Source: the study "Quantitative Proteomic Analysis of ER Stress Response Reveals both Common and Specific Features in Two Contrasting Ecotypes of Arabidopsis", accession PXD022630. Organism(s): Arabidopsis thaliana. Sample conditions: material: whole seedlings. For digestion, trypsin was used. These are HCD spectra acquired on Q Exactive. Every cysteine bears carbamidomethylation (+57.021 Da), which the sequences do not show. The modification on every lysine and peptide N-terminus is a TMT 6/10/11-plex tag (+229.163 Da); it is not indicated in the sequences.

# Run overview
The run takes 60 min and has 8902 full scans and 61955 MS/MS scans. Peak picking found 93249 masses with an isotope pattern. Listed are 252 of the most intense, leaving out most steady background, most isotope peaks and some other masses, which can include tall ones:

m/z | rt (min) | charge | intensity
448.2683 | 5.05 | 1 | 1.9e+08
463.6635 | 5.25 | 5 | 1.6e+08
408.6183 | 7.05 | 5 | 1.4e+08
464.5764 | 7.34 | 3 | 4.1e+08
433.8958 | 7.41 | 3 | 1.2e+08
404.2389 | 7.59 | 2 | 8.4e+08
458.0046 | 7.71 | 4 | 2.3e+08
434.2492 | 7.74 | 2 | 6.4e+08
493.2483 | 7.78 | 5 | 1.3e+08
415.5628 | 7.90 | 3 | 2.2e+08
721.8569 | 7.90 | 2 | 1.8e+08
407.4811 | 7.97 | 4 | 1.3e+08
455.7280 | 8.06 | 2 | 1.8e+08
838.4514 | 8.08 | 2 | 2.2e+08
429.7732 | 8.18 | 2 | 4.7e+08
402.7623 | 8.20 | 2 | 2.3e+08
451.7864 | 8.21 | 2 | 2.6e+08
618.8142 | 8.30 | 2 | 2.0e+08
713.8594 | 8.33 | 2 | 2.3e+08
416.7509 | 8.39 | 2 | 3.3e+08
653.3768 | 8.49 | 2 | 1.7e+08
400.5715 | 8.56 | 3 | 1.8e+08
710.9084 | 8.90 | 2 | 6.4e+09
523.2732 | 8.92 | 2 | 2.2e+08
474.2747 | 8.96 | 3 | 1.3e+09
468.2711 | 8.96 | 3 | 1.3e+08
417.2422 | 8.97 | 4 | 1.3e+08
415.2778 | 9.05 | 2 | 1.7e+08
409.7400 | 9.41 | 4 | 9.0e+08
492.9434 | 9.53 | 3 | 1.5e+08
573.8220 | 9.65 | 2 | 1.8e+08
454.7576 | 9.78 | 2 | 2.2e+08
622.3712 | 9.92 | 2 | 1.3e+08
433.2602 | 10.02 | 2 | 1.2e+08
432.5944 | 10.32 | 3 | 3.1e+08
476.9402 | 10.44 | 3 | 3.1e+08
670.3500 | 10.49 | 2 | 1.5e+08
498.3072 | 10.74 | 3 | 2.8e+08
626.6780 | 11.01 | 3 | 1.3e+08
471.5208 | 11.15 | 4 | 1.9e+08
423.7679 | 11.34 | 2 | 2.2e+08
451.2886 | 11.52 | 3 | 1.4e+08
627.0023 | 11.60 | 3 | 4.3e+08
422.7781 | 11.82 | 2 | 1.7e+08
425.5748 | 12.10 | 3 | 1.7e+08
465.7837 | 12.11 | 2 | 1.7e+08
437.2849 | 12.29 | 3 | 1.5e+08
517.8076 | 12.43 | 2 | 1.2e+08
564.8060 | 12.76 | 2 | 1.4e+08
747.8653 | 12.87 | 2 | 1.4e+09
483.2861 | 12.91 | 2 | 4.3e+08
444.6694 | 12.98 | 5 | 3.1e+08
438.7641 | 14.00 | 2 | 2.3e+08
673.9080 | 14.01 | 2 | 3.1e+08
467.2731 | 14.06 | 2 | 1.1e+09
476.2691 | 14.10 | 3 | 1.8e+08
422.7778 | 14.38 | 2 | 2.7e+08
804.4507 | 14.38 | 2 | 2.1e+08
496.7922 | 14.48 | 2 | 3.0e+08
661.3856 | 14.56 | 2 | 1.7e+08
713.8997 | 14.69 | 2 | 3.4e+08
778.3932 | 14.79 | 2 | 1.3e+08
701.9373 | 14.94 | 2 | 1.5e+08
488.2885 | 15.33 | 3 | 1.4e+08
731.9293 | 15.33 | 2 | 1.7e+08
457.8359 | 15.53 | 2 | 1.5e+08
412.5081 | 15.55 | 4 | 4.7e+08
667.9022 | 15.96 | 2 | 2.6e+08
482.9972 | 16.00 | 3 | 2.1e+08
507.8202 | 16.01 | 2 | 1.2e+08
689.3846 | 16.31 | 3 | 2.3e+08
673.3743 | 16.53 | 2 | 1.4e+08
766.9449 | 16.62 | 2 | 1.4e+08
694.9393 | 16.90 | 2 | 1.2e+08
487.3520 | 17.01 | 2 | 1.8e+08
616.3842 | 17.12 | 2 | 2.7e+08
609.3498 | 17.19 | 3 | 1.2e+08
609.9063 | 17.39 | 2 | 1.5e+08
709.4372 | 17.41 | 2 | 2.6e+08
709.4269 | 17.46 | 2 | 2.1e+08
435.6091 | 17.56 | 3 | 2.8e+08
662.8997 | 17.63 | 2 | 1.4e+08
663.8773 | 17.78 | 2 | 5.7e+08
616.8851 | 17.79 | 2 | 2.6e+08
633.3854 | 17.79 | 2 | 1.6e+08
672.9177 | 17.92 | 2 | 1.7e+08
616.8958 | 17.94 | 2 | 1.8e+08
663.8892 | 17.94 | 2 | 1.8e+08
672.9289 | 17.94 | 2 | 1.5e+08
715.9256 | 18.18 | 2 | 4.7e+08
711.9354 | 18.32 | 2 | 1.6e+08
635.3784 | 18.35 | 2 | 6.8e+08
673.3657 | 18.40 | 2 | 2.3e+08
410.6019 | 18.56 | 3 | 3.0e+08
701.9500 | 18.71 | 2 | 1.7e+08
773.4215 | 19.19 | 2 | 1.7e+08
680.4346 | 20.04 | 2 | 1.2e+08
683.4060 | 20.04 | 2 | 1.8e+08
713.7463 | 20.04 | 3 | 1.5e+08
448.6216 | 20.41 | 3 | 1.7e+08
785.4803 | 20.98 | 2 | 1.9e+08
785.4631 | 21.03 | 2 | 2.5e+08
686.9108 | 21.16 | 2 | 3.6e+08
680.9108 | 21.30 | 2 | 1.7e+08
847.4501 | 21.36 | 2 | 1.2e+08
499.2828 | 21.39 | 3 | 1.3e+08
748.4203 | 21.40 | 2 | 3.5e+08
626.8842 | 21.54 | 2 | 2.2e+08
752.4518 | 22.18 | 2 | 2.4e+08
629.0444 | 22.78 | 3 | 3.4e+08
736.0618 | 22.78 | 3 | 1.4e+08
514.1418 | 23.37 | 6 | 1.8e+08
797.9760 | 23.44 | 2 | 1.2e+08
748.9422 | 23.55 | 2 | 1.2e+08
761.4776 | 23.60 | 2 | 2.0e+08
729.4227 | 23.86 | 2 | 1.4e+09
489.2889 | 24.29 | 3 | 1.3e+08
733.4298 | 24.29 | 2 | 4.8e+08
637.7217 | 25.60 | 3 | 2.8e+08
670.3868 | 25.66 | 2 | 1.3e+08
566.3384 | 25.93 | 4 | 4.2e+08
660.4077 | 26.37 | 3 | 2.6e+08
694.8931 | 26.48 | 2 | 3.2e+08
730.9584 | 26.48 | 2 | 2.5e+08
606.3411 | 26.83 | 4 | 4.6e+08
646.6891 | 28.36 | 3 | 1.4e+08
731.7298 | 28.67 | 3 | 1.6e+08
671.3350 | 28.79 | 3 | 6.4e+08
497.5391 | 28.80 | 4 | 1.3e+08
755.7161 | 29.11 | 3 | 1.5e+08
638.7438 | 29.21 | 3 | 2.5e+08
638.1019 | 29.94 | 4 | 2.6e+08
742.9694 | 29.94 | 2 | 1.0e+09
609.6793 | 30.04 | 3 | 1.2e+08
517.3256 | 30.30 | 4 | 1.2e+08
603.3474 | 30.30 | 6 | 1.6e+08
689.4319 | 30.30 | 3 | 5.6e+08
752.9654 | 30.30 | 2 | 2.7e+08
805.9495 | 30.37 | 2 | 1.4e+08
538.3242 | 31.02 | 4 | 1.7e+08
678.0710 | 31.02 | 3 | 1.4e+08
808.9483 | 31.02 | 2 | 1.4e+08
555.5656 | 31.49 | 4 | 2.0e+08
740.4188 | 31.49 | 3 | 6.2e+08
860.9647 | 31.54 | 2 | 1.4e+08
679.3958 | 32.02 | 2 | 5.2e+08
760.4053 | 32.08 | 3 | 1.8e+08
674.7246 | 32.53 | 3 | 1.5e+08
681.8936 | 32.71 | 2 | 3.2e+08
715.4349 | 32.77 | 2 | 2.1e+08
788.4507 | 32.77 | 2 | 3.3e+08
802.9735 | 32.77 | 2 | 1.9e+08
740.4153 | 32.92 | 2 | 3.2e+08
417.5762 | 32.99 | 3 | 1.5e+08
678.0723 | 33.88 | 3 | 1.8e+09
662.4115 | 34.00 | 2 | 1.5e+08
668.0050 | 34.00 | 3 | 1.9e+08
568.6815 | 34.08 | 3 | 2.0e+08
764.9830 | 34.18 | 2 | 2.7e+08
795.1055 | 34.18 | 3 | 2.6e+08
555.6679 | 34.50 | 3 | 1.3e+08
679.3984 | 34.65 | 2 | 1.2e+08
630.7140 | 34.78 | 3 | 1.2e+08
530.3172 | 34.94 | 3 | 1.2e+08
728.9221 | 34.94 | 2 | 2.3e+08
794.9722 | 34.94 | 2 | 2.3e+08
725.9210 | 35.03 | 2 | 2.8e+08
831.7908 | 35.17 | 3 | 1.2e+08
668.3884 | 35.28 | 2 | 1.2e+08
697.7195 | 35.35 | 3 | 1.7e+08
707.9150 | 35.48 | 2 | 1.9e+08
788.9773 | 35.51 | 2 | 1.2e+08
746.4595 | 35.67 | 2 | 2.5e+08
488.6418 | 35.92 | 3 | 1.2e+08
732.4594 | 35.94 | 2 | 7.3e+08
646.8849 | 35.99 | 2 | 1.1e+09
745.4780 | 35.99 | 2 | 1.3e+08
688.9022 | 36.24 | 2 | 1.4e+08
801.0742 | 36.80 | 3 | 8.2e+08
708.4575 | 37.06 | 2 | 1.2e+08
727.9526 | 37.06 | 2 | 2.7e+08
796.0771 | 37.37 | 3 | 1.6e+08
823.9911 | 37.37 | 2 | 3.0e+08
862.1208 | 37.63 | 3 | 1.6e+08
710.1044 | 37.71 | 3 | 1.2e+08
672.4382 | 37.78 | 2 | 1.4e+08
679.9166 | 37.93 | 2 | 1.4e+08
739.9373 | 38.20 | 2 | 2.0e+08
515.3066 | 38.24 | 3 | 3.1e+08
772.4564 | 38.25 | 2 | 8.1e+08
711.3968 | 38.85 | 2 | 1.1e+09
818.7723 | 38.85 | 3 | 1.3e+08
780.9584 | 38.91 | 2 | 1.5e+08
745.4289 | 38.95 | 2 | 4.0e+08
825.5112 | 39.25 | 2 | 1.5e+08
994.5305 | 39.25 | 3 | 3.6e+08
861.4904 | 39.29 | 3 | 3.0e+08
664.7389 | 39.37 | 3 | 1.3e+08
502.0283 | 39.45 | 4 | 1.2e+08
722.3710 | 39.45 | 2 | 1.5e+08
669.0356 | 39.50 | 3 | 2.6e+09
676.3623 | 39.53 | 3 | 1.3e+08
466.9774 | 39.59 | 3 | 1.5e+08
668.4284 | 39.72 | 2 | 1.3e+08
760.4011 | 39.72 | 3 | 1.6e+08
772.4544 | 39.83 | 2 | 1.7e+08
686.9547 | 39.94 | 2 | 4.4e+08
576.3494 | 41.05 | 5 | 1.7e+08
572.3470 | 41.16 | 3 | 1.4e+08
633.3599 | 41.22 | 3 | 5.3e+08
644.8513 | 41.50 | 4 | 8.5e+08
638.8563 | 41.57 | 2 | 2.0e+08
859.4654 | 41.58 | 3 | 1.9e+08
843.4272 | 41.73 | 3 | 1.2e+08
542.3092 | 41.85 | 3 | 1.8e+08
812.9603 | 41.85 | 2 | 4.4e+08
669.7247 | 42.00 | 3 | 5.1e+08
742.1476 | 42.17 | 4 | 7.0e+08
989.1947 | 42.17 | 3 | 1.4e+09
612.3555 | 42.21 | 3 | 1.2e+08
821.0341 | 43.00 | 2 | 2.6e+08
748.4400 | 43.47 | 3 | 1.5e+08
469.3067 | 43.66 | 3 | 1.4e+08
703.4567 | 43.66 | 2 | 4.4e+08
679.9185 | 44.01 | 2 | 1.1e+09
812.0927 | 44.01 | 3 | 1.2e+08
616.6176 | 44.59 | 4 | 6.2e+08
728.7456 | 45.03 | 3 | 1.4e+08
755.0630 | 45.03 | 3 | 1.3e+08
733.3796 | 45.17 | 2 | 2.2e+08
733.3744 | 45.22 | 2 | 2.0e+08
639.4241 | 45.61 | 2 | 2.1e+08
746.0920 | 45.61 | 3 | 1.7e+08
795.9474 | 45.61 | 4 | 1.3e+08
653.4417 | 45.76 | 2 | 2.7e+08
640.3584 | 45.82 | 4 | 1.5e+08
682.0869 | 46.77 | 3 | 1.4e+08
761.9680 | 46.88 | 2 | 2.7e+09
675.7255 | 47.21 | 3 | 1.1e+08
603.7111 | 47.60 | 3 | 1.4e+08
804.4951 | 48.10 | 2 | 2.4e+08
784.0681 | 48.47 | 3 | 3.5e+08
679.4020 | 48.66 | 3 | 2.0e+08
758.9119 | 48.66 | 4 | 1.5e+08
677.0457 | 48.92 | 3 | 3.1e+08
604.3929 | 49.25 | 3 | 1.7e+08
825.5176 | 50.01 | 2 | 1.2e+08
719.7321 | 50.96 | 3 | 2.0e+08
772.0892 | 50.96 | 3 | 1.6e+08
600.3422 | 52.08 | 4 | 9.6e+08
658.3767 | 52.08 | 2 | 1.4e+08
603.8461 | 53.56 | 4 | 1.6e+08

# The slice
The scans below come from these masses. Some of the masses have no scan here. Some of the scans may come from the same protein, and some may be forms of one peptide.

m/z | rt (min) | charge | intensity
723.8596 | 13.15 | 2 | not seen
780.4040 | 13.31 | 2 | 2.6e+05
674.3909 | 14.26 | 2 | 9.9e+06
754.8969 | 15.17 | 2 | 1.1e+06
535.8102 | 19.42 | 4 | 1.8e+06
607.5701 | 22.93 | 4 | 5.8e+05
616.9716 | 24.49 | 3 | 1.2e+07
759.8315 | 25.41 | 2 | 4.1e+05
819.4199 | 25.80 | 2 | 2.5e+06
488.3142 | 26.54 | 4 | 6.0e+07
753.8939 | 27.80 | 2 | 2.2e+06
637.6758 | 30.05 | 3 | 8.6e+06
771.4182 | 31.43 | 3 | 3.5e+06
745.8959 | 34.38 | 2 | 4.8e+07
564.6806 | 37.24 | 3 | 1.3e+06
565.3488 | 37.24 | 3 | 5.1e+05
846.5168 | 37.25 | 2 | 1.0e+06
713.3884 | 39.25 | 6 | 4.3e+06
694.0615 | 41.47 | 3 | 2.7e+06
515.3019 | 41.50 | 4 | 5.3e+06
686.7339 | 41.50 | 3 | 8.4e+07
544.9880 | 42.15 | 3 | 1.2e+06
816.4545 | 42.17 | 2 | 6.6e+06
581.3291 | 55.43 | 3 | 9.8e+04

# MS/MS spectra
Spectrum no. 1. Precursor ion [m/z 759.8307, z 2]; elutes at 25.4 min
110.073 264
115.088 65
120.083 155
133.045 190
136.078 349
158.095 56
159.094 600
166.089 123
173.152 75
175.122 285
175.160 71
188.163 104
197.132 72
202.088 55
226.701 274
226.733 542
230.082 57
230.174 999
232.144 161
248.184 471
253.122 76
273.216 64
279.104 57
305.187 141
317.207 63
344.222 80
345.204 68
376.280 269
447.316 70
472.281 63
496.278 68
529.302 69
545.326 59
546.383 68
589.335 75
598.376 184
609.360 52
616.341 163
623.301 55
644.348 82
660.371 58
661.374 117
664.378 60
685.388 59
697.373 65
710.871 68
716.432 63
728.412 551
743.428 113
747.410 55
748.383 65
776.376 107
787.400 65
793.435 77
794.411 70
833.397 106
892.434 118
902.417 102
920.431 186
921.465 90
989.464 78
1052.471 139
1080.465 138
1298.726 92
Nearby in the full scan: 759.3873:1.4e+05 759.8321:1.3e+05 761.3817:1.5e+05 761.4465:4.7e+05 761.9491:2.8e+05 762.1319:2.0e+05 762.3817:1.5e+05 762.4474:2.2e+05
Marked peaks:
m/z 166.089: y1
m/z 253.122: y2
m/z 344.222: b1
m/z 472.281: b2
m/z 529.302: b3
m/z 616.341: b4
m/z 776.376: b5
m/z 833.397: b6
m/z 920.431: b7
m/z 1080.465: b8
m/z 902.417: b7-H2O
m/z 748.383: a5
m/z 892.434: a7
m/z 1052.471: a8
m/z 120.083: immonium F
m/z 133.045: immonium C(cam)
m/z 159.094: immonium W
m/z 230.174: tag ion
Peptide call: NQGSCGSCWSF (0.99)
From: Cysteine protease RD19A (RD19A, P43296) (or a close relative)

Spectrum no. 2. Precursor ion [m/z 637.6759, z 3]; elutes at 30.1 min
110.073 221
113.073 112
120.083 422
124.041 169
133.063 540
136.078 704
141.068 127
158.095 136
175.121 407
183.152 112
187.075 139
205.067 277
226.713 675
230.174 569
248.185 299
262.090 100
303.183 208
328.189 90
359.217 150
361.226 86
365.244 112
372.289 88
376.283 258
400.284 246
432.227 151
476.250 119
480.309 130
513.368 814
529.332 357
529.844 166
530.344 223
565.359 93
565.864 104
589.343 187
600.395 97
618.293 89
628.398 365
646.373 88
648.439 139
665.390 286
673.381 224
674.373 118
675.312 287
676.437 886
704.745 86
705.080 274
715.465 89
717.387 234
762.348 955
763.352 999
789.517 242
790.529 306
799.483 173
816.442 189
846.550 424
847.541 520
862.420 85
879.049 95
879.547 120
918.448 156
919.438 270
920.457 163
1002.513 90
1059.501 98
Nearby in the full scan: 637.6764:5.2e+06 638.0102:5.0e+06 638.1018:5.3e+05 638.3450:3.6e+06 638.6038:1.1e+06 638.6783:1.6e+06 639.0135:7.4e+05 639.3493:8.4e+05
Marked peaks:
m/z 175.121: y1
m/z 303.183: y3
m/z 432.227: y4
m/z 618.293: y6
m/z 675.312: y7
m/z 762.348: y8
m/z 918.448: y10
m/z 400.284: b2
m/z 513.368: b3
m/z 676.437: b4
m/z 789.517: b5
m/z 846.550: b6
m/z 158.095: y1-NH3
m/z 372.289: a2
m/z 648.439: a4
m/z 262.090: internal-GM[Oxidation]G
m/z 136.078: immonium Y
m/z 230.174: tag ion
Peptide call: GLLYLGM[Oxidation]GVSGGEEGAR (0.99)
From: 6-phosphogluconate dehydrogenase, decarboxylating 3, chloroplastic (PGD3, Q9FFR3) (or a close relative)

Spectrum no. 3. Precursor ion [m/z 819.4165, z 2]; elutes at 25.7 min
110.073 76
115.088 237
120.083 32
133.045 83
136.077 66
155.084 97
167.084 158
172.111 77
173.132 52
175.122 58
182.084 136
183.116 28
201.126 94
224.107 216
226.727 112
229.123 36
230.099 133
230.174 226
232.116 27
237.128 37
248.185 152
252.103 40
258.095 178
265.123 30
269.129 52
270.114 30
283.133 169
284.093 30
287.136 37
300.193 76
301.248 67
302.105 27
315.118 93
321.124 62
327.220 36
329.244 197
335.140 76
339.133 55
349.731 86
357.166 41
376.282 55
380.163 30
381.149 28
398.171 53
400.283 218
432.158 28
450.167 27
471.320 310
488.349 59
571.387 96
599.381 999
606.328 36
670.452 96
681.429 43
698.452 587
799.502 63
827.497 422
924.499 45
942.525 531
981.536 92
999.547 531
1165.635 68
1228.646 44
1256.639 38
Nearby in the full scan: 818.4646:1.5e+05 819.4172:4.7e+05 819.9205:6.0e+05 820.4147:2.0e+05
Marked peaks:
m/z 182.084: y1
m/z 283.133: y2
m/z 329.244: b1
m/z 400.283: b2
m/z 471.320: b3
m/z 599.381: b4
m/z 698.452: b5
m/z 827.497: b6
m/z 942.525: b7
m/z 999.547: b8
m/z 1256.639: b10
m/z 265.123: y2-H2O
m/z 681.429: b5-NH3
m/z 981.536: b8-H2O
m/z 301.248: a1
m/z 571.387: a4
m/z 670.452: a5
m/z 799.502: a6
m/z 1228.646: a10
m/z 155.084: internal-GP
m/z 173.132: internal-VT-CO
m/z 183.116: internal-VT-H2O
m/z 201.126: internal-VT
m/z 229.123: internal-VE
m/z 230.099: internal-PC-CO
m/z 258.095: internal-PC
m/z 270.114: internal-DGP
m/z 284.093: internal-EDG-H2O
m/z 302.105: internal-EDG
m/z 315.118: internal-GPC
m/z 357.166: internal-PCV
m/z 133.045: immonium C(cam)
m/z 136.077: immonium Y
m/z 230.174: tag ion
Peptide call: VAAQVEDGPCVTY (0.99)
From: 6-phosphogluconate dehydrogenase, decarboxylating 3, chloroplastic (PGD3, Q9FFR3) (or a close relative)

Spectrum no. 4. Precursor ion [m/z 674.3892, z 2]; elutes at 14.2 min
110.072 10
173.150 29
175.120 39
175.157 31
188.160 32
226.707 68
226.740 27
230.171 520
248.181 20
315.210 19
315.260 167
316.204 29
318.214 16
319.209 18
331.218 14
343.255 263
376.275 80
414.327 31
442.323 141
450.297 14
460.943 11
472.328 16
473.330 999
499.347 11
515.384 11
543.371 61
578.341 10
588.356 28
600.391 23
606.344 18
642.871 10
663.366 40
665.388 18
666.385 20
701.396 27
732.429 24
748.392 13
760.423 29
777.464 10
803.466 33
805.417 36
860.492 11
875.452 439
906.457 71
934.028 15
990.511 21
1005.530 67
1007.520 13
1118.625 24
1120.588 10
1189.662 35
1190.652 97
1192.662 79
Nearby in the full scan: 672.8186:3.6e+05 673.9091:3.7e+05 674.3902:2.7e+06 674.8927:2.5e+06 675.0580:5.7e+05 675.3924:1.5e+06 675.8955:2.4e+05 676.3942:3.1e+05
Marked peaks:
m/z 376.275: y1
m/z 473.330: y2
m/z 588.356: y3
m/z 748.392: y4
m/z 805.417: y5
m/z 906.457: y6
m/z 1005.530: y7
m/z 343.255: b1
m/z 442.323: b2
m/z 543.371: b3
m/z 600.391: b4
m/z 760.423: b5
m/z 875.452: b6
m/z 315.260: a1
m/z 414.327: a2
m/z 732.429: a5
m/z 665.388: precursor-H2O^2
m/z 230.171: tag ion
Peptide call: IVTGCDPK (0.90)
From: Alkaline/neutral invertase CINV1 (CINV1, Q9LQF2) (or a close relative)

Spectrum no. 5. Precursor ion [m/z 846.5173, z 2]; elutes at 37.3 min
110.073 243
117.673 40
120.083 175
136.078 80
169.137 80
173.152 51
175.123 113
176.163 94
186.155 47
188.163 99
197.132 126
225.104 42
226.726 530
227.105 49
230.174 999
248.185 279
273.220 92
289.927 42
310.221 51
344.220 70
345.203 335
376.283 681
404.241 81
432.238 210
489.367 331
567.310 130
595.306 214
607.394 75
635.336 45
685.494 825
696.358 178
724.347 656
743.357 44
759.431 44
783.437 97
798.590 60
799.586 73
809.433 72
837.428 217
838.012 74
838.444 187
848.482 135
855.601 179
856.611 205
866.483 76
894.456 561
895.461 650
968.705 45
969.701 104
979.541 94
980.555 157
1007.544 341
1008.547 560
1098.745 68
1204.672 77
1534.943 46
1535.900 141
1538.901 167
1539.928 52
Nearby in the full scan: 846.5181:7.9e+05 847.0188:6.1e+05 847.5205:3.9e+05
Marked peaks:
m/z 376.283: y1
m/z 489.367: y2
m/z 685.494: y4
m/z 798.590: y5
m/z 855.601: y6
m/z 345.203: b1
m/z 432.238: b2
m/z 595.306: b3
m/z 724.347: b4
m/z 837.428: b5
m/z 894.456: b6
m/z 1007.544: b7
m/z 404.241: a2
m/z 567.310: a3
m/z 696.358: a4
m/z 809.433: a5
m/z 979.541: a7
m/z 838.012: precursor-NH3^2
m/z 169.137: internal-PV-CO
m/z 197.132: internal-PV
m/z 310.221: internal-LPV
m/z 136.078: immonium Y
m/z 230.174: tag ion
m/z 838.444: b5 M+1
Peptide call: DSYEIGLPVIK (0.99)
From: Probable caffeoyl-CoA O-methyltransferase At4g26220 (At4g26220, Q9C5D7)

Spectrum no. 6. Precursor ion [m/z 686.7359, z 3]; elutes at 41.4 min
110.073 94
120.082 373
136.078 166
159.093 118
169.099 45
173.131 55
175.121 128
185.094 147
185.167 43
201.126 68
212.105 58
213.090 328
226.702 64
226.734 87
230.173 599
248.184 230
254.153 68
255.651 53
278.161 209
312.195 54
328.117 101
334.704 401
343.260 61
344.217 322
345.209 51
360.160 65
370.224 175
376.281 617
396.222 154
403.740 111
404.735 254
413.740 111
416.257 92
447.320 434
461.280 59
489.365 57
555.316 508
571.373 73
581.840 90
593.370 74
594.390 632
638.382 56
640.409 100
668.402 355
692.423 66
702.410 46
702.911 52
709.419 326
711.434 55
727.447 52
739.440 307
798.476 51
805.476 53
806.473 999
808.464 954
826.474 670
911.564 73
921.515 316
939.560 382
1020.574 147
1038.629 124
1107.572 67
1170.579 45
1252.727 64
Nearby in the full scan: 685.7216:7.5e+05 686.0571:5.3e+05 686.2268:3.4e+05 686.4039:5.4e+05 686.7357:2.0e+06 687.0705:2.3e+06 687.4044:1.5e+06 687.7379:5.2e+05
Marked peaks:
m/z 376.281: y1
m/z 447.320: y2
m/z 594.390: y3
m/z 709.419: y4
m/z 806.473: y5
m/z 403.740: y5^2
m/z 1020.574: y7
m/z 344.217: b1
m/z 555.316: b3
m/z 668.402: b4
m/z 739.440: b5
m/z 826.474: b6
m/z 939.560: b7
m/z 1038.629: b8
m/z 1252.727: b10
m/z 808.464: b6-H2O
m/z 640.409: a4
m/z 798.476: a6
m/z 911.564: a7
m/z 173.131: internal-SL-CO
m/z 185.094: internal-DP-CO
m/z 201.126: internal-SL
m/z 212.105: internal-PN
m/z 213.090: internal-DP
m/z 328.117: internal-DPD
m/z 360.160: internal-PDF
m/z 120.082: immonium F
m/z 230.173: tag ion
Peptide call: NPNLASLVVDPDFAK (0.99)
From: 6-phosphogluconate dehydrogenase, decarboxylating 3, chloroplastic (PGD3, Q9FFR3)

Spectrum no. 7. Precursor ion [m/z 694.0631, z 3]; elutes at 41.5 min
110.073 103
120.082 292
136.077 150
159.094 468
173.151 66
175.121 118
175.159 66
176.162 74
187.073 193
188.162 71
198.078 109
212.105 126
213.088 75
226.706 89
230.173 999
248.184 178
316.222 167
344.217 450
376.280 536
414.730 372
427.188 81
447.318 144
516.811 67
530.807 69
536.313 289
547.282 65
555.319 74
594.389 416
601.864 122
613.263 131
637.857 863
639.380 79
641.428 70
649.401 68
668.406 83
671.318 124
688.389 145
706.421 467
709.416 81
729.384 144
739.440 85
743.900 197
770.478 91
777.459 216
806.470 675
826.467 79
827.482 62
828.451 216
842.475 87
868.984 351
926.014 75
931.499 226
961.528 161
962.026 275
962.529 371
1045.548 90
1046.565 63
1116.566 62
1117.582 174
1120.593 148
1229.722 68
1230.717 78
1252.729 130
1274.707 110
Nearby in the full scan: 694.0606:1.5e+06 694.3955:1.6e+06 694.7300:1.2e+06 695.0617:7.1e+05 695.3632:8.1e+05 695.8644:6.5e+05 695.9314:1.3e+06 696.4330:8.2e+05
Against scan 6, the neutral mass is about 21.98 Da heavier. Shared peaks include scan 6's b4, b5, b6, y1, y2, y3, y4 and y5. Shifted by that mass: that scan's b10 to 1274.707.
Marked peaks:
m/z 376.280: y1
m/z 447.318: y2
m/z 594.389: y3
m/z 709.416: y4
m/z 806.470: y5
m/z 868.984: y14^2
m/z 344.217: b1
m/z 555.319: b3
m/z 668.406: b4
m/z 739.440: b5
m/z 826.467: b6
m/z 1274.707: b10
m/z 316.222: a1
m/z 688.389: precursor-NH3^3
m/z 120.082: immonium F
m/z 230.173: tag ion
m/z 827.482: b6 M+1
Peptide call: NPNLASLVVDPDFAK with a sodium ion in place of a proton (+21.982 Da); the site is not settled (0.90)
From: 6-phosphogluconate dehydrogenase, decarboxylating 3, chloroplastic (PGD3, Q9FFR3)

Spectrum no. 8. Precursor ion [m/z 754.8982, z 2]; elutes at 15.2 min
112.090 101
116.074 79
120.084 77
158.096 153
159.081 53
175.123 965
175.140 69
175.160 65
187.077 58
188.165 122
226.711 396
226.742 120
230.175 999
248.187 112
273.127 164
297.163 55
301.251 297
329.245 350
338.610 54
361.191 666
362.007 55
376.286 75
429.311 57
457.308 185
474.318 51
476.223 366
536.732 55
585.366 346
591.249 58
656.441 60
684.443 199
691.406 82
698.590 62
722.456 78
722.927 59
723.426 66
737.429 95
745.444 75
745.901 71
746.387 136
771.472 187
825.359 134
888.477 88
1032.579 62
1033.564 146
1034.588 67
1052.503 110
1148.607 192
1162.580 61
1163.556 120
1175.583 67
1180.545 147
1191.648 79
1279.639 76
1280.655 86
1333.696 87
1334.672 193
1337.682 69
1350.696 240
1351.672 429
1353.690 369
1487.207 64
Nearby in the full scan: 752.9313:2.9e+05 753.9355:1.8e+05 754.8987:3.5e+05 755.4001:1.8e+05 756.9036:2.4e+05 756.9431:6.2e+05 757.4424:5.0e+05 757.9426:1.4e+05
Marked peaks:
m/z 175.123: y1
m/z 361.191: y3
m/z 476.223: y4
m/z 591.249: y5
m/z 825.359: y7
m/z 1052.503: y9
m/z 1180.545: y10
m/z 329.245: b1
m/z 457.308: b2
m/z 585.366: b3
m/z 684.443: b4
m/z 771.472: b5
m/z 1033.564: b7
m/z 1148.607: b8
m/z 1334.672: b10
m/z 158.096: y1-NH3
m/z 273.127: y2-NH3
m/z 301.251: a1
m/z 429.311: a2
m/z 656.441: a4
m/z 745.901: precursor-H2O^2
m/z 746.387: precursor-NH3^2
m/z 159.081: internal-DA-CO
m/z 187.077: internal-DA
m/z 112.090: immonium R-NH3
m/z 120.084: immonium F
m/z 230.175: tag ion
Peptide call: VQQVSFDDADR (0.99)
From: Guanine nucleotide exchange factor SPIKE 1 (SPK1, Q8SAB7)

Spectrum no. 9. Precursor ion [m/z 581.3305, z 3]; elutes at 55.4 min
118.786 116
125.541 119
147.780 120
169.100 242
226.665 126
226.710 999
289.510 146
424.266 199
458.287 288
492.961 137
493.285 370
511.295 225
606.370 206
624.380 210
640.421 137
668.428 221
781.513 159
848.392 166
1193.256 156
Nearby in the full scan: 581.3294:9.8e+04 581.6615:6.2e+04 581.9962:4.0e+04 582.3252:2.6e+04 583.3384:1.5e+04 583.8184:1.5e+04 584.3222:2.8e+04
Marked peaks:
m/z 848.392: y6
m/z 458.287: b2
m/z 668.428: b4
m/z 781.513: b5
m/z 640.421: a4
Peptide call: DIPILLGEWWDR (0.90)
From: Laccase-3 (LAC3, Q56YT0)

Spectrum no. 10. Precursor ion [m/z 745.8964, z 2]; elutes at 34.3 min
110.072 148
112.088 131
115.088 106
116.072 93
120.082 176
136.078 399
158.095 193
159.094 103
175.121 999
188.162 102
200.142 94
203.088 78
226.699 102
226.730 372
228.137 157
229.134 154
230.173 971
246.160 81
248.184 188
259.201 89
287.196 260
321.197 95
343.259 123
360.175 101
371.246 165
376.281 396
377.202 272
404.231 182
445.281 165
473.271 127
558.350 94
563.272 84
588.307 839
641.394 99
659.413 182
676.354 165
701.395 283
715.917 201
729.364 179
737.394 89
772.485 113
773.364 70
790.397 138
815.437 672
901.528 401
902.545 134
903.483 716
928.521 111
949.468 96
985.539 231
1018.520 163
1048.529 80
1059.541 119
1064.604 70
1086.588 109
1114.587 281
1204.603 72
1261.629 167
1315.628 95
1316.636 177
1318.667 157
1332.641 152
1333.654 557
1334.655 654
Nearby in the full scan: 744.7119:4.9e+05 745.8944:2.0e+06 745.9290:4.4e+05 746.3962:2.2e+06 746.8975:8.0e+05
Marked peaks:
m/z 175.121: y1
m/z 246.160: y2
m/z 377.202: y3
m/z 563.272: y5
m/z 676.354: y6
m/z 790.397: y7
m/z 903.483: y8
m/z 1018.520: y9
m/z 1204.603: y10
m/z 287.196: b1
m/z 588.307: b3
m/z 701.395: b4
m/z 815.437: b5
m/z 928.521: b6
m/z 985.539: b7
m/z 1114.587: b8
m/z 158.095: y1-NH3
m/z 229.134: y2-NH3
m/z 360.175: y3-NH3
m/z 773.364: y7-NH3
m/z 259.201: a1
m/z 445.281: a2
m/z 1086.588: a8
m/z 200.142: internal-LN-CO
m/z 203.088: internal-MA
m/z 228.137: internal-LN
m/z 112.088: immonium R-NH3
m/z 159.094: immonium W
m/z 230.173: tag ion
Peptide call: GWDLNLGEMAR (0.99)
From: 6-phosphogluconate dehydrogenase, decarboxylating 3, chloroplastic (PGD3, Q9FFR3)
Further peaks fit a co-eluting peptide: TQVTIEYINESGAMVPVR, 3+, precursor 746.08. Ions: y3 371.246, b3 558.350, b5 772.485, b6 901.528, y10 1059.541, b7 1064.604

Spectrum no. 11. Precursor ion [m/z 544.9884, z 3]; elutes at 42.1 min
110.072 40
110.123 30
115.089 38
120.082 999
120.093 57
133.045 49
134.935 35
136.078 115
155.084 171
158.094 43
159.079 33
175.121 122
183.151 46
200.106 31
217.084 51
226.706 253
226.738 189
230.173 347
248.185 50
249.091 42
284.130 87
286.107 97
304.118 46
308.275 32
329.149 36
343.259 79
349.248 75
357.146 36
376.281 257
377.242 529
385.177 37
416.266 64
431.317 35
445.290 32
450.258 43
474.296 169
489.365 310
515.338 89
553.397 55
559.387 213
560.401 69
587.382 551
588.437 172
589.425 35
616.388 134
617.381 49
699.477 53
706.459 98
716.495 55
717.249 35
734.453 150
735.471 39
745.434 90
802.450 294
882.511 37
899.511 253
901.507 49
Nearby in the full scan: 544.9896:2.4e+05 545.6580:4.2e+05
Marked peaks:
m/z 175.121: y1
m/z 416.266: y3
m/z 515.338: y4
m/z 616.388: y5
m/z 745.434: y6
m/z 802.450: y7
m/z 899.511: y8
m/z 450.258: y8^2
m/z 377.242: b1
m/z 474.296: b2
m/z 587.382: b3
m/z 734.453: b4
m/z 158.094: y1-NH3
m/z 349.248: a1
m/z 559.387: a3
m/z 706.459: a4
m/z 155.084: internal-PG
m/z 284.130: internal-PGE
m/z 385.177: internal-PGET
m/z 120.082: immonium F
m/z 230.173: tag ion
m/z 617.381: y5 M+1
Peptide call: FPIFPGETVQLR (0.99)
From: Laccase-3 (LAC3, Q56YT0)

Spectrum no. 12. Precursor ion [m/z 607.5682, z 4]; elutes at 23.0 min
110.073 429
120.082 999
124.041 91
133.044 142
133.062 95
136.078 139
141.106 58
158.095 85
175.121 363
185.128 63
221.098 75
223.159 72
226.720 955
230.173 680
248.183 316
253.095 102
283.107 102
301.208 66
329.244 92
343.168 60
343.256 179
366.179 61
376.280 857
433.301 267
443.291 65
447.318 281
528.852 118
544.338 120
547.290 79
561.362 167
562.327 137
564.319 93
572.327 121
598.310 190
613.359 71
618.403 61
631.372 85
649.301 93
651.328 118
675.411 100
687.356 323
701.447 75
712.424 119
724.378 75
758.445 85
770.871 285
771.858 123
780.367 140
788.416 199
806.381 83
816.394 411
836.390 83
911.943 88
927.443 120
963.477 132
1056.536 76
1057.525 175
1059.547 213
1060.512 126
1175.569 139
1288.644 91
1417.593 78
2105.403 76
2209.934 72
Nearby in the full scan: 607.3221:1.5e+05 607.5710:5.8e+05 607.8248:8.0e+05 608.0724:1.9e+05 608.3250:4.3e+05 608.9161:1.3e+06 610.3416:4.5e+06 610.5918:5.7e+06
Marked peaks:
m/z 376.280: y1
m/z 447.318: y2
m/z 561.362: y3
m/z 329.244: b1
m/z 443.291: b2
m/z 572.327: b3
m/z 687.356: b4
m/z 816.394: b5
m/z 963.477: b6
m/z 1060.512: b7
m/z 1175.569: b8
m/z 1288.644: b9
m/z 770.871: b11^2
m/z 806.381: b12^2
m/z 631.372: y4-NH3
m/z 724.378: y12-NH3^2
m/z 544.338: a3
m/z 788.416: a5
m/z 253.095: internal-HD
m/z 366.179: internal-DLH
m/z 649.301: internal-PDLHDA
m/z 110.073: immonium H
m/z 120.082: immonium F
m/z 230.173: tag ion
Peptide call: VNEDEFPDLHDAPASNAK (0.99)
From: Double-stranded RNA-binding protein 4 (DBR4, Q8H1D4)

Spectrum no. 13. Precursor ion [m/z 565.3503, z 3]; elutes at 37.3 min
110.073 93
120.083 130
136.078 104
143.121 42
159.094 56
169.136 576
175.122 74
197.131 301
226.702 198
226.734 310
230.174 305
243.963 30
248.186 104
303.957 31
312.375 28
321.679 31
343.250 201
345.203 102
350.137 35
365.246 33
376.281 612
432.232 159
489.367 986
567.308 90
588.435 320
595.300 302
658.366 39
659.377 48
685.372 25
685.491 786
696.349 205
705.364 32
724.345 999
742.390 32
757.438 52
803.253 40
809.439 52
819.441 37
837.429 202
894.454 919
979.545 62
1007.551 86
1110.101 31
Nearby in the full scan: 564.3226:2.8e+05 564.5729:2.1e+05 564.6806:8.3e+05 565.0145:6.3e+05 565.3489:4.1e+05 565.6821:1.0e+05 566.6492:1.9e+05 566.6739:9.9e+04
Marked peaks:
m/z 376.281: y1
m/z 489.367: y2
m/z 588.435: y3
m/z 685.491: y4
m/z 343.250: y4^2
m/z 345.203: b1
m/z 432.232: b2
m/z 595.300: b3
m/z 724.345: b4
m/z 837.429: b5
m/z 894.454: b6
m/z 1007.551: b7
m/z 567.308: a3
m/z 696.349: a4
m/z 809.439: a5
m/z 979.545: a7
m/z 169.136: internal-PV-CO
m/z 197.131: internal-PV
m/z 136.078: immonium Y
m/z 230.174: tag ion
Peptide call: DSYEIGLPVIK isolated at M+2 (0.99)
From: Probable caffeoyl-CoA O-methyltransferase At4g26220 (At4g26220, Q9C5D7)

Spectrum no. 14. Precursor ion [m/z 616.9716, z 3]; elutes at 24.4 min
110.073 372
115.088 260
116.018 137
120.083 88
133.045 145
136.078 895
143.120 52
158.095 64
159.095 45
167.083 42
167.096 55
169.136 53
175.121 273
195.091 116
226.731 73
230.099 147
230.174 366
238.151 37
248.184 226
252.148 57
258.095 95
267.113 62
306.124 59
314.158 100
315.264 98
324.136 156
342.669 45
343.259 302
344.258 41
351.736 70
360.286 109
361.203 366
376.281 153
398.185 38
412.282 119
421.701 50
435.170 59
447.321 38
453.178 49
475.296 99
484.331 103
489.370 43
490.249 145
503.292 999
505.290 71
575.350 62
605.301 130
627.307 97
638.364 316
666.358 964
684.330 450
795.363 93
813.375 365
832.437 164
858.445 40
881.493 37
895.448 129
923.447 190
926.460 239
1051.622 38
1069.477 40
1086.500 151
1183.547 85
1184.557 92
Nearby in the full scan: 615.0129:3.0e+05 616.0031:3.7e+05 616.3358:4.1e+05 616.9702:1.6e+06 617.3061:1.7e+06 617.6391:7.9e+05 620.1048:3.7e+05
Marked peaks:
m/z 175.121: y1
m/z 361.203: y2
m/z 490.249: y3
m/z 627.307: y4
m/z 314.158: y4^2
m/z 684.330: y5
m/z 342.669: y5^2
m/z 813.375: y6
m/z 926.460: y7
m/z 1086.500: y8
m/z 1183.547: y9
m/z 343.259: b1
m/z 503.292: b2
m/z 666.358: b3
m/z 923.447: b5
m/z 158.095: y1-NH3
m/z 795.363: y6-H2O
m/z 398.185: y6-H2O^2
m/z 1069.477: y8-NH3
m/z 315.264: a1
m/z 475.296: a2
m/z 638.364: a3
m/z 895.448: a5
m/z 167.096: internal-GH-CO
m/z 195.091: internal-GH
m/z 230.099: internal-PC-CO
m/z 258.095: internal-PC
m/z 267.113: internal-HE
m/z 306.124: internal-EGH-H2O
m/z 324.136: internal-EGH
m/z 453.178: internal-EGHE
m/z 110.073: immonium H
m/z 133.045: immonium C(cam)
m/z 136.078: immonium Y
m/z 159.095: immonium W
m/z 230.174: tag ion
m/z 344.258: b1 M+1
m/z 1184.557: y9 M+1
Peptide call: ICYPCLEGHEWR (0.99)
From: Alkaline/neutral invertase CINV1 (CINV1, Q9LQF2)

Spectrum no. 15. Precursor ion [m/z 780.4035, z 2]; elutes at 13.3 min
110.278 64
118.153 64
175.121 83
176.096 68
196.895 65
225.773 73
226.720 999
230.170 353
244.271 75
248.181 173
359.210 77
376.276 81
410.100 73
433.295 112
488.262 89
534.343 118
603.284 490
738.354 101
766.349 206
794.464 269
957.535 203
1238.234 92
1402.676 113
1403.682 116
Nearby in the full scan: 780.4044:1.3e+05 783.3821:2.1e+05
Marked peaks:
m/z 376.276: y1
m/z 433.295: y2
m/z 534.343: y3
m/z 794.464: y5
m/z 957.535: y6
m/z 359.210: b1
m/z 488.262: b2
m/z 603.284: b3
m/z 766.349: b4
m/z 738.354: a4
m/z 230.170: tag ion
Peptide call: EEDYPYTGK (0.90)
From: Cysteine protease RD19A (RD19A, P43296)

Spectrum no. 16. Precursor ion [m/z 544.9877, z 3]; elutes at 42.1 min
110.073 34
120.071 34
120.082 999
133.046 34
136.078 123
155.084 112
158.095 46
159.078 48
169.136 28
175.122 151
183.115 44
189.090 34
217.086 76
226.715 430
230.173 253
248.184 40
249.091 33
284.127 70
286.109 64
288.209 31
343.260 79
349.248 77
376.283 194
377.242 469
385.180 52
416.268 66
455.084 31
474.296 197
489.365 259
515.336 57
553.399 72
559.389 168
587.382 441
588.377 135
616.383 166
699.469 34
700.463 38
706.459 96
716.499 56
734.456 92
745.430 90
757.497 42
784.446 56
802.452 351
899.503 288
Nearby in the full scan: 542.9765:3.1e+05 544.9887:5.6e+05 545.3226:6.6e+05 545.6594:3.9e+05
Same precursor as scan 11 and at about the same time. Shared peaks include scan 11's b4, y1, y3, y4, y5, y6, y7 and y8.
Marked peaks:
m/z 175.122: y1
m/z 288.209: y2
m/z 416.268: y3
m/z 515.336: y4
m/z 616.383: y5
m/z 745.430: y6
m/z 802.452: y7
m/z 899.503: y8
m/z 377.242: b1
m/z 474.296: b2
m/z 587.382: b3
m/z 734.456: b4
m/z 158.095: y1-NH3
m/z 784.446: y7-H2O
m/z 349.248: a1
m/z 559.389: a3
m/z 706.459: a4
m/z 155.084: internal-PG
m/z 284.127: internal-PGE
m/z 385.180: internal-PGET
m/z 120.082: immonium F
m/z 230.173: tag ion
m/z 588.377: b3 M+1
Peptide call: FPIFPGETVQLR (0.99)
From: Laccase-3 (LAC3, Q56YT0)

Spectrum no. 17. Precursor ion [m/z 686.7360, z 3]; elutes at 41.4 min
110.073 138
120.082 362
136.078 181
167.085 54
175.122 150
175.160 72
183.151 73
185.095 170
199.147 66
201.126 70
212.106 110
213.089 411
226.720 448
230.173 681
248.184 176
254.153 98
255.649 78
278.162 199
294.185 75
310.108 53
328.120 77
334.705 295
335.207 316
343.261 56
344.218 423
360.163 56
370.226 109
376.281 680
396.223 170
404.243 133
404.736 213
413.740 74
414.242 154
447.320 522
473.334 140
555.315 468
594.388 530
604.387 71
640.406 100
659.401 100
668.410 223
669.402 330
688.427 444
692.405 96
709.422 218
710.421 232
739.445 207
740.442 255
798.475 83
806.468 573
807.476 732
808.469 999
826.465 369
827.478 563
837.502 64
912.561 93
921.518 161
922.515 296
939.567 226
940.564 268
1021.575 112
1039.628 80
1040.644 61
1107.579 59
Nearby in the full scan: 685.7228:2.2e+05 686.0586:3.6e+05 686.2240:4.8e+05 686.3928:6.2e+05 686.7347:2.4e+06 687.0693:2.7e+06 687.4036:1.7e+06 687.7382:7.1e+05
Same precursor as scan 6 and at about the same time. The peaks in common include scan 6's b5, b6, b7, y1, y2, y3, y4 and y5.
Marked peaks:
m/z 376.281: y1
m/z 447.320: y2
m/z 594.388: y3
m/z 709.422: y4
m/z 806.468: y5
m/z 921.518: y6
m/z 344.218: b1
m/z 555.315: b3
m/z 668.410: b4
m/z 739.445: b5
m/z 826.465: b6
m/z 939.567: b7
m/z 692.405: y4-NH3
m/z 808.469: b6-H2O
m/z 922.515: b7-NH3
m/z 1021.575: b8-NH3
m/z 640.406: a4
m/z 798.475: a6
m/z 185.095: internal-DP-CO
m/z 199.147: internal-VV
m/z 201.126: internal-SL
m/z 212.106: internal-PN
m/z 213.089: internal-DP
m/z 328.120: internal-DPD
m/z 360.163: internal-PDF
m/z 396.223: internal-PNLA
m/z 120.082: immonium F
m/z 230.173: tag ion
m/z 940.564: b7 M+1
Peptide call: NPNLASLVVDPDFAK (0.99)
From: 6-phosphogluconate dehydrogenase, decarboxylating 3, chloroplastic (PGD3, Q9FFR3)

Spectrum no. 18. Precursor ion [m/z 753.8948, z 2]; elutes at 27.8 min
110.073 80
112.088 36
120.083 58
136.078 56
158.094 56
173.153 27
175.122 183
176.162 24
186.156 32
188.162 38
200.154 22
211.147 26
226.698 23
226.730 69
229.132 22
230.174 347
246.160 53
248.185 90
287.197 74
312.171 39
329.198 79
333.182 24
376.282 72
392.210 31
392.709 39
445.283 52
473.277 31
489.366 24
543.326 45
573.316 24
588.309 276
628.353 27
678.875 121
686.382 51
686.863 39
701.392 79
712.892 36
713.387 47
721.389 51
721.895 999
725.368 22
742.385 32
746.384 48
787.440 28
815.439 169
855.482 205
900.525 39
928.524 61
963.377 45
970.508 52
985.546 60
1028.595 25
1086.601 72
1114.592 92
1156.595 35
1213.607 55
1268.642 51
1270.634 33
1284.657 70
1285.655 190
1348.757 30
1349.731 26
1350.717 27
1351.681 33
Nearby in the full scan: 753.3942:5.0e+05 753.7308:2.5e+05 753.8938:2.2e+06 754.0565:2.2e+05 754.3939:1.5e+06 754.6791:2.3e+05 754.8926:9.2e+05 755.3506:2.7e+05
Compared with scan 10, the neutral mass is about 16.00 Da heavier. The peaks in common include scan 10's b3, b4, b5, b6, b7, b8, y1 and y2.
Marked peaks:
m/z 175.122: y1
m/z 246.160: y2
m/z 287.197: b1
m/z 473.277: b2
m/z 588.309: b3
m/z 701.392: b4
m/z 815.439: b5
m/z 928.524: b6
m/z 985.546: b7
m/z 1114.592: b8
m/z 158.094: y1-NH3
m/z 229.132: y2-NH3
m/z 329.198: y3-CH4SO
m/z 628.353: y6-CH4SO
m/z 855.482: y8-CH4SO
m/z 970.508: y9-CH4SO
m/z 1156.595: y10-CH4SO
m/z 445.283: a2
m/z 787.440: a5
m/z 900.525: a6
m/z 1086.601: a8
m/z 721.895: precursor-CH4SO^2
m/z 112.088: immonium R-NH3
m/z 230.174: tag ion
Peptide call: GWDLNLGEM[Oxidation]AR (0.99)
From: 6-phosphogluconate dehydrogenase, decarboxylating 3, chloroplastic (PGD3, Q9FFR3)

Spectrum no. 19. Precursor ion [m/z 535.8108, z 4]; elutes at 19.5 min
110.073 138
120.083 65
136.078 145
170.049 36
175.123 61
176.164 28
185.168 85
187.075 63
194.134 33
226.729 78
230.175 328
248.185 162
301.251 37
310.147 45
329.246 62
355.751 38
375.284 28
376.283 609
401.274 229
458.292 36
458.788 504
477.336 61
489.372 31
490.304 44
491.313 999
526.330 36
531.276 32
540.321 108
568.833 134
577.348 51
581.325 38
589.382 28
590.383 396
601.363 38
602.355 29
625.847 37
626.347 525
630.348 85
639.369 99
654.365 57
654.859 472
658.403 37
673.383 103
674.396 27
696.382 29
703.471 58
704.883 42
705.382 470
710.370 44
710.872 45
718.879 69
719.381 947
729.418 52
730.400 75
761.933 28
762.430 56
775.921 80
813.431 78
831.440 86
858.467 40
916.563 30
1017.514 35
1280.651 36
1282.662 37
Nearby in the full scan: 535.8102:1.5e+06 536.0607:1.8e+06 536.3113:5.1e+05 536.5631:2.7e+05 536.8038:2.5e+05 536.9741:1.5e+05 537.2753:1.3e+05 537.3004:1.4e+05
Marked peaks:
m/z 376.283: y1
m/z 491.313: y2
m/z 590.383: y3
m/z 703.471: y4
m/z 329.246: b1
m/z 401.274: b3^2
m/z 916.563: b4
m/z 458.788: b4^2
m/z 540.321: b5^2
m/z 568.833: b6^2
m/z 626.347: b7^2
m/z 654.859: b8^2
m/z 719.381: b9^2
m/z 775.921: b10^2
m/z 710.370: b9-H2O^2
m/z 710.872: b9-NH3^2
m/z 301.251: a1
m/z 187.075: internal-GE
m/z 136.078: immonium Y
m/z 230.175: tag ion
Peptide call: VKDDYGDGELVDK (0.99)
From: 6-phosphogluconate dehydrogenase, decarboxylating 3, chloroplastic (PGD3, Q9FFR3)

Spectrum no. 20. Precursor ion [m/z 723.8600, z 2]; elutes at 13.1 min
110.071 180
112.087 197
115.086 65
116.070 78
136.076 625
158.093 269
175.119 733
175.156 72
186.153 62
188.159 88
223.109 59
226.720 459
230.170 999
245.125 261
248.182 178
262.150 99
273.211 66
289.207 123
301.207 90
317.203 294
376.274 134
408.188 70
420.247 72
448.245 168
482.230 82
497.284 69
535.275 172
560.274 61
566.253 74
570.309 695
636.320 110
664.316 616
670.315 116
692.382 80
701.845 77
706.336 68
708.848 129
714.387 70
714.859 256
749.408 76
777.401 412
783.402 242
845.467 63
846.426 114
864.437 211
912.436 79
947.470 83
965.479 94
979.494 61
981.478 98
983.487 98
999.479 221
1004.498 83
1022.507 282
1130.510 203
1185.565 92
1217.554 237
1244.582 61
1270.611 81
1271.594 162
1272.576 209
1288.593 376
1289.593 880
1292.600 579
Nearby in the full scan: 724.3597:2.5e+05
Marked peaks:
m/z 175.119: y1
m/z 262.150: y2
m/z 482.230: y4
m/z 670.315: y6
m/z 783.402: y7
m/z 912.436: y8
m/z 999.479: y9
m/z 1130.510: y10
m/z 317.203: b1
m/z 448.245: b2
m/z 535.275: b3
m/z 664.316: b4
m/z 777.401: b5
m/z 864.437: b6
m/z 965.479: b7
m/z 1022.507: b8
m/z 1185.565: b9
m/z 1272.576: b10
m/z 158.093: y1-NH3
m/z 245.125: y2-NH3
m/z 408.188: y3-NH3
m/z 566.253: y5-NH3
m/z 981.478: y9-H2O
m/z 846.426: b6-H2O
m/z 947.470: b7-H2O
m/z 1004.498: b8-H2O
m/z 289.207: a1
m/z 420.247: a2
m/z 636.320: a4
m/z 749.408: a5
m/z 714.859: precursor-H2O^2
m/z 112.087: immonium R-NH3
m/z 136.076: immonium Y
m/z 230.170: tag ion
Peptide call: SMSELSTGYSR (0.90)
From: Alkaline/neutral invertase CINV1 (CINV1, Q9LQF2)

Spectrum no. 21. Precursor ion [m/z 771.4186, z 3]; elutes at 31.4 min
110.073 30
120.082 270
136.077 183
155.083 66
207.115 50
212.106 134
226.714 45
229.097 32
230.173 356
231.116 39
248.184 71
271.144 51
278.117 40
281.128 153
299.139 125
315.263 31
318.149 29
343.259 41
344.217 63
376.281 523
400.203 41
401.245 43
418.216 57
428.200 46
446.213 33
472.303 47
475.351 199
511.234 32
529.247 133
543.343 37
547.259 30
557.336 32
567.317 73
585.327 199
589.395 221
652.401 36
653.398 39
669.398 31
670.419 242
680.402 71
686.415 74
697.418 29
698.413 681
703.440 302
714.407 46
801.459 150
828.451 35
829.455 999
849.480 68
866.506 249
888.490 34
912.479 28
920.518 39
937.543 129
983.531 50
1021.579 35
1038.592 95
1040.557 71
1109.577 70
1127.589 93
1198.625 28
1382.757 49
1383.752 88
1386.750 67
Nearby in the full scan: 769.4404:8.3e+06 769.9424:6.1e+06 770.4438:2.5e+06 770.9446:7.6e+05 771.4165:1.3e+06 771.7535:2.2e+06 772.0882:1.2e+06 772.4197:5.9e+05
Marked peaks:
m/z 376.281: y1
m/z 475.351: y2
m/z 589.395: y3
m/z 703.440: y4
m/z 866.506: y5
m/z 937.543: y6
m/z 1038.592: y7
m/z 1386.750: y11
m/z 344.217: b1
m/z 401.245: b2
m/z 585.327: b4
m/z 698.413: b5
m/z 829.455: b6
m/z 983.531: b8
m/z 1040.557: b9
m/z 1127.589: b10
m/z 686.415: y4-NH3
m/z 849.480: y5-NH3
m/z 920.518: y6-NH3
m/z 567.317: b4-H2O
m/z 680.402: b5-H2O
m/z 1109.577: b10-H2O
m/z 557.336: a4
m/z 670.419: a5
m/z 801.459: a6
m/z 155.083: internal-GP
m/z 212.106: internal-PGG
m/z 229.097: internal-NN
m/z 278.117: internal-YN
m/z 299.139: internal-PGGS
m/z 446.213: internal-PGGSF
m/z 547.259: internal-PGGSFT
m/z 120.082: immonium F
m/z 136.077: immonium Y
m/z 230.173: tag ion
Peptide call: NGPSLMPGGSFTAYNNVK (0.99)
From: 6-phosphogluconate dehydrogenase, decarboxylating 3, chloroplastic (PGD3, Q9FFR3)

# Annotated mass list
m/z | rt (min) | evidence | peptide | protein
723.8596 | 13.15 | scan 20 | SMSELSTGYSR | CINV1
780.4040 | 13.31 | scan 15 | EEDYPYTGK | RD19A
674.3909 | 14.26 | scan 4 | IVTGCDPK | CINV1 (or a close relative)
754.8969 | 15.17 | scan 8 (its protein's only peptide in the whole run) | VQQVSFDDADR | SPK1 (rests on one peptide)
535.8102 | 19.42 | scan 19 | VKDDYGDGELVDK | PGD3
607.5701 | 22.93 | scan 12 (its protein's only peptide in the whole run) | VNEDEFPDLHDAPASNAK | DBR4 (rests on one peptide)
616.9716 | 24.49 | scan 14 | ICYPCLEGHEWR | CINV1
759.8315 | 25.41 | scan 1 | NQGSCGSCWSF | RD19A (or a close relative)
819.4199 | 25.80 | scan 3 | VAAQVEDGPCVTY | PGD3 (or a close relative)
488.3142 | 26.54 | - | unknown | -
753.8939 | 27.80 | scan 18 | GWDLNLGEM[Oxidation]AR | PGD3
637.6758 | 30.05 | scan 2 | GLLYLGM[Oxidation]GVSGGEEGAR | PGD3 (or a close relative)
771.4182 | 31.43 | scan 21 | NGPSLMPGGSFTAYNNVK | PGD3
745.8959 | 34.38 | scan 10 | GWDLNLGEMAR | PGD3
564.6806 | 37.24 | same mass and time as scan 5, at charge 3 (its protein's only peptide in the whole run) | DSYEIGLPVIK | At4g26220 (rests on one peptide)
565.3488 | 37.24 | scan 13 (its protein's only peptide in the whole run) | DSYEIGLPVIK isolated at M+2 | At4g26220 (rests on one peptide)
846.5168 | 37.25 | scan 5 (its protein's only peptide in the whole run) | DSYEIGLPVIK | At4g26220 (rests on one peptide)
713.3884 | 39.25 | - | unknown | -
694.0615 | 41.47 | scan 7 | NPNLASLVVDPDFAK with a sodium ion in place of a proton (+21.982 Da) (unlocalised) | PGD3
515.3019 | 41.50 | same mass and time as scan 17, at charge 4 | NPNLASLVVDPDFAK | PGD3
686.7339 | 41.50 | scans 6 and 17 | NPNLASLVVDPDFAK | PGD3
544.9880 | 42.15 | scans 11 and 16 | FPIFPGETVQLR | LAC3
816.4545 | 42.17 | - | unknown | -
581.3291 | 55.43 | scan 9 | DIPILLGEWWDR | LAC3

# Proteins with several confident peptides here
- Scans 1 and 15: 2 peptides of Cysteine protease RD19A (RD19A, P43296). These scans cover residues 152-162 and 227-235 of its 368 residues. 1 of the peptides could also come from a close relative.
- Scans 2, 3, 6, 7, 10, 17, 18, 19 and 21: 6 peptides of 6-phosphogluconate dehydrogenase, decarboxylating 3, chloroplastic (PGD3, Q9FFR3). These scans cover residues 125-159, 165-177, 246-258, 361-371 and 394-408 of its 487 residues. 2 of the peptides could also come from a close relative.
- Scans 4, 14 and 20: 3 peptides of Alkaline/neutral invertase CINV1 (CINV1, Q9LQF2). These scans cover residues 44-54 and 420-439 of its 551 residues. 1 of the peptides could also come from a close relative.
- Scans 9, 11 and 16: 2 peptides of Laccase-3 (LAC3, Q56YT0). These scans cover residues 160-171 and 213-224 of its 570 residues.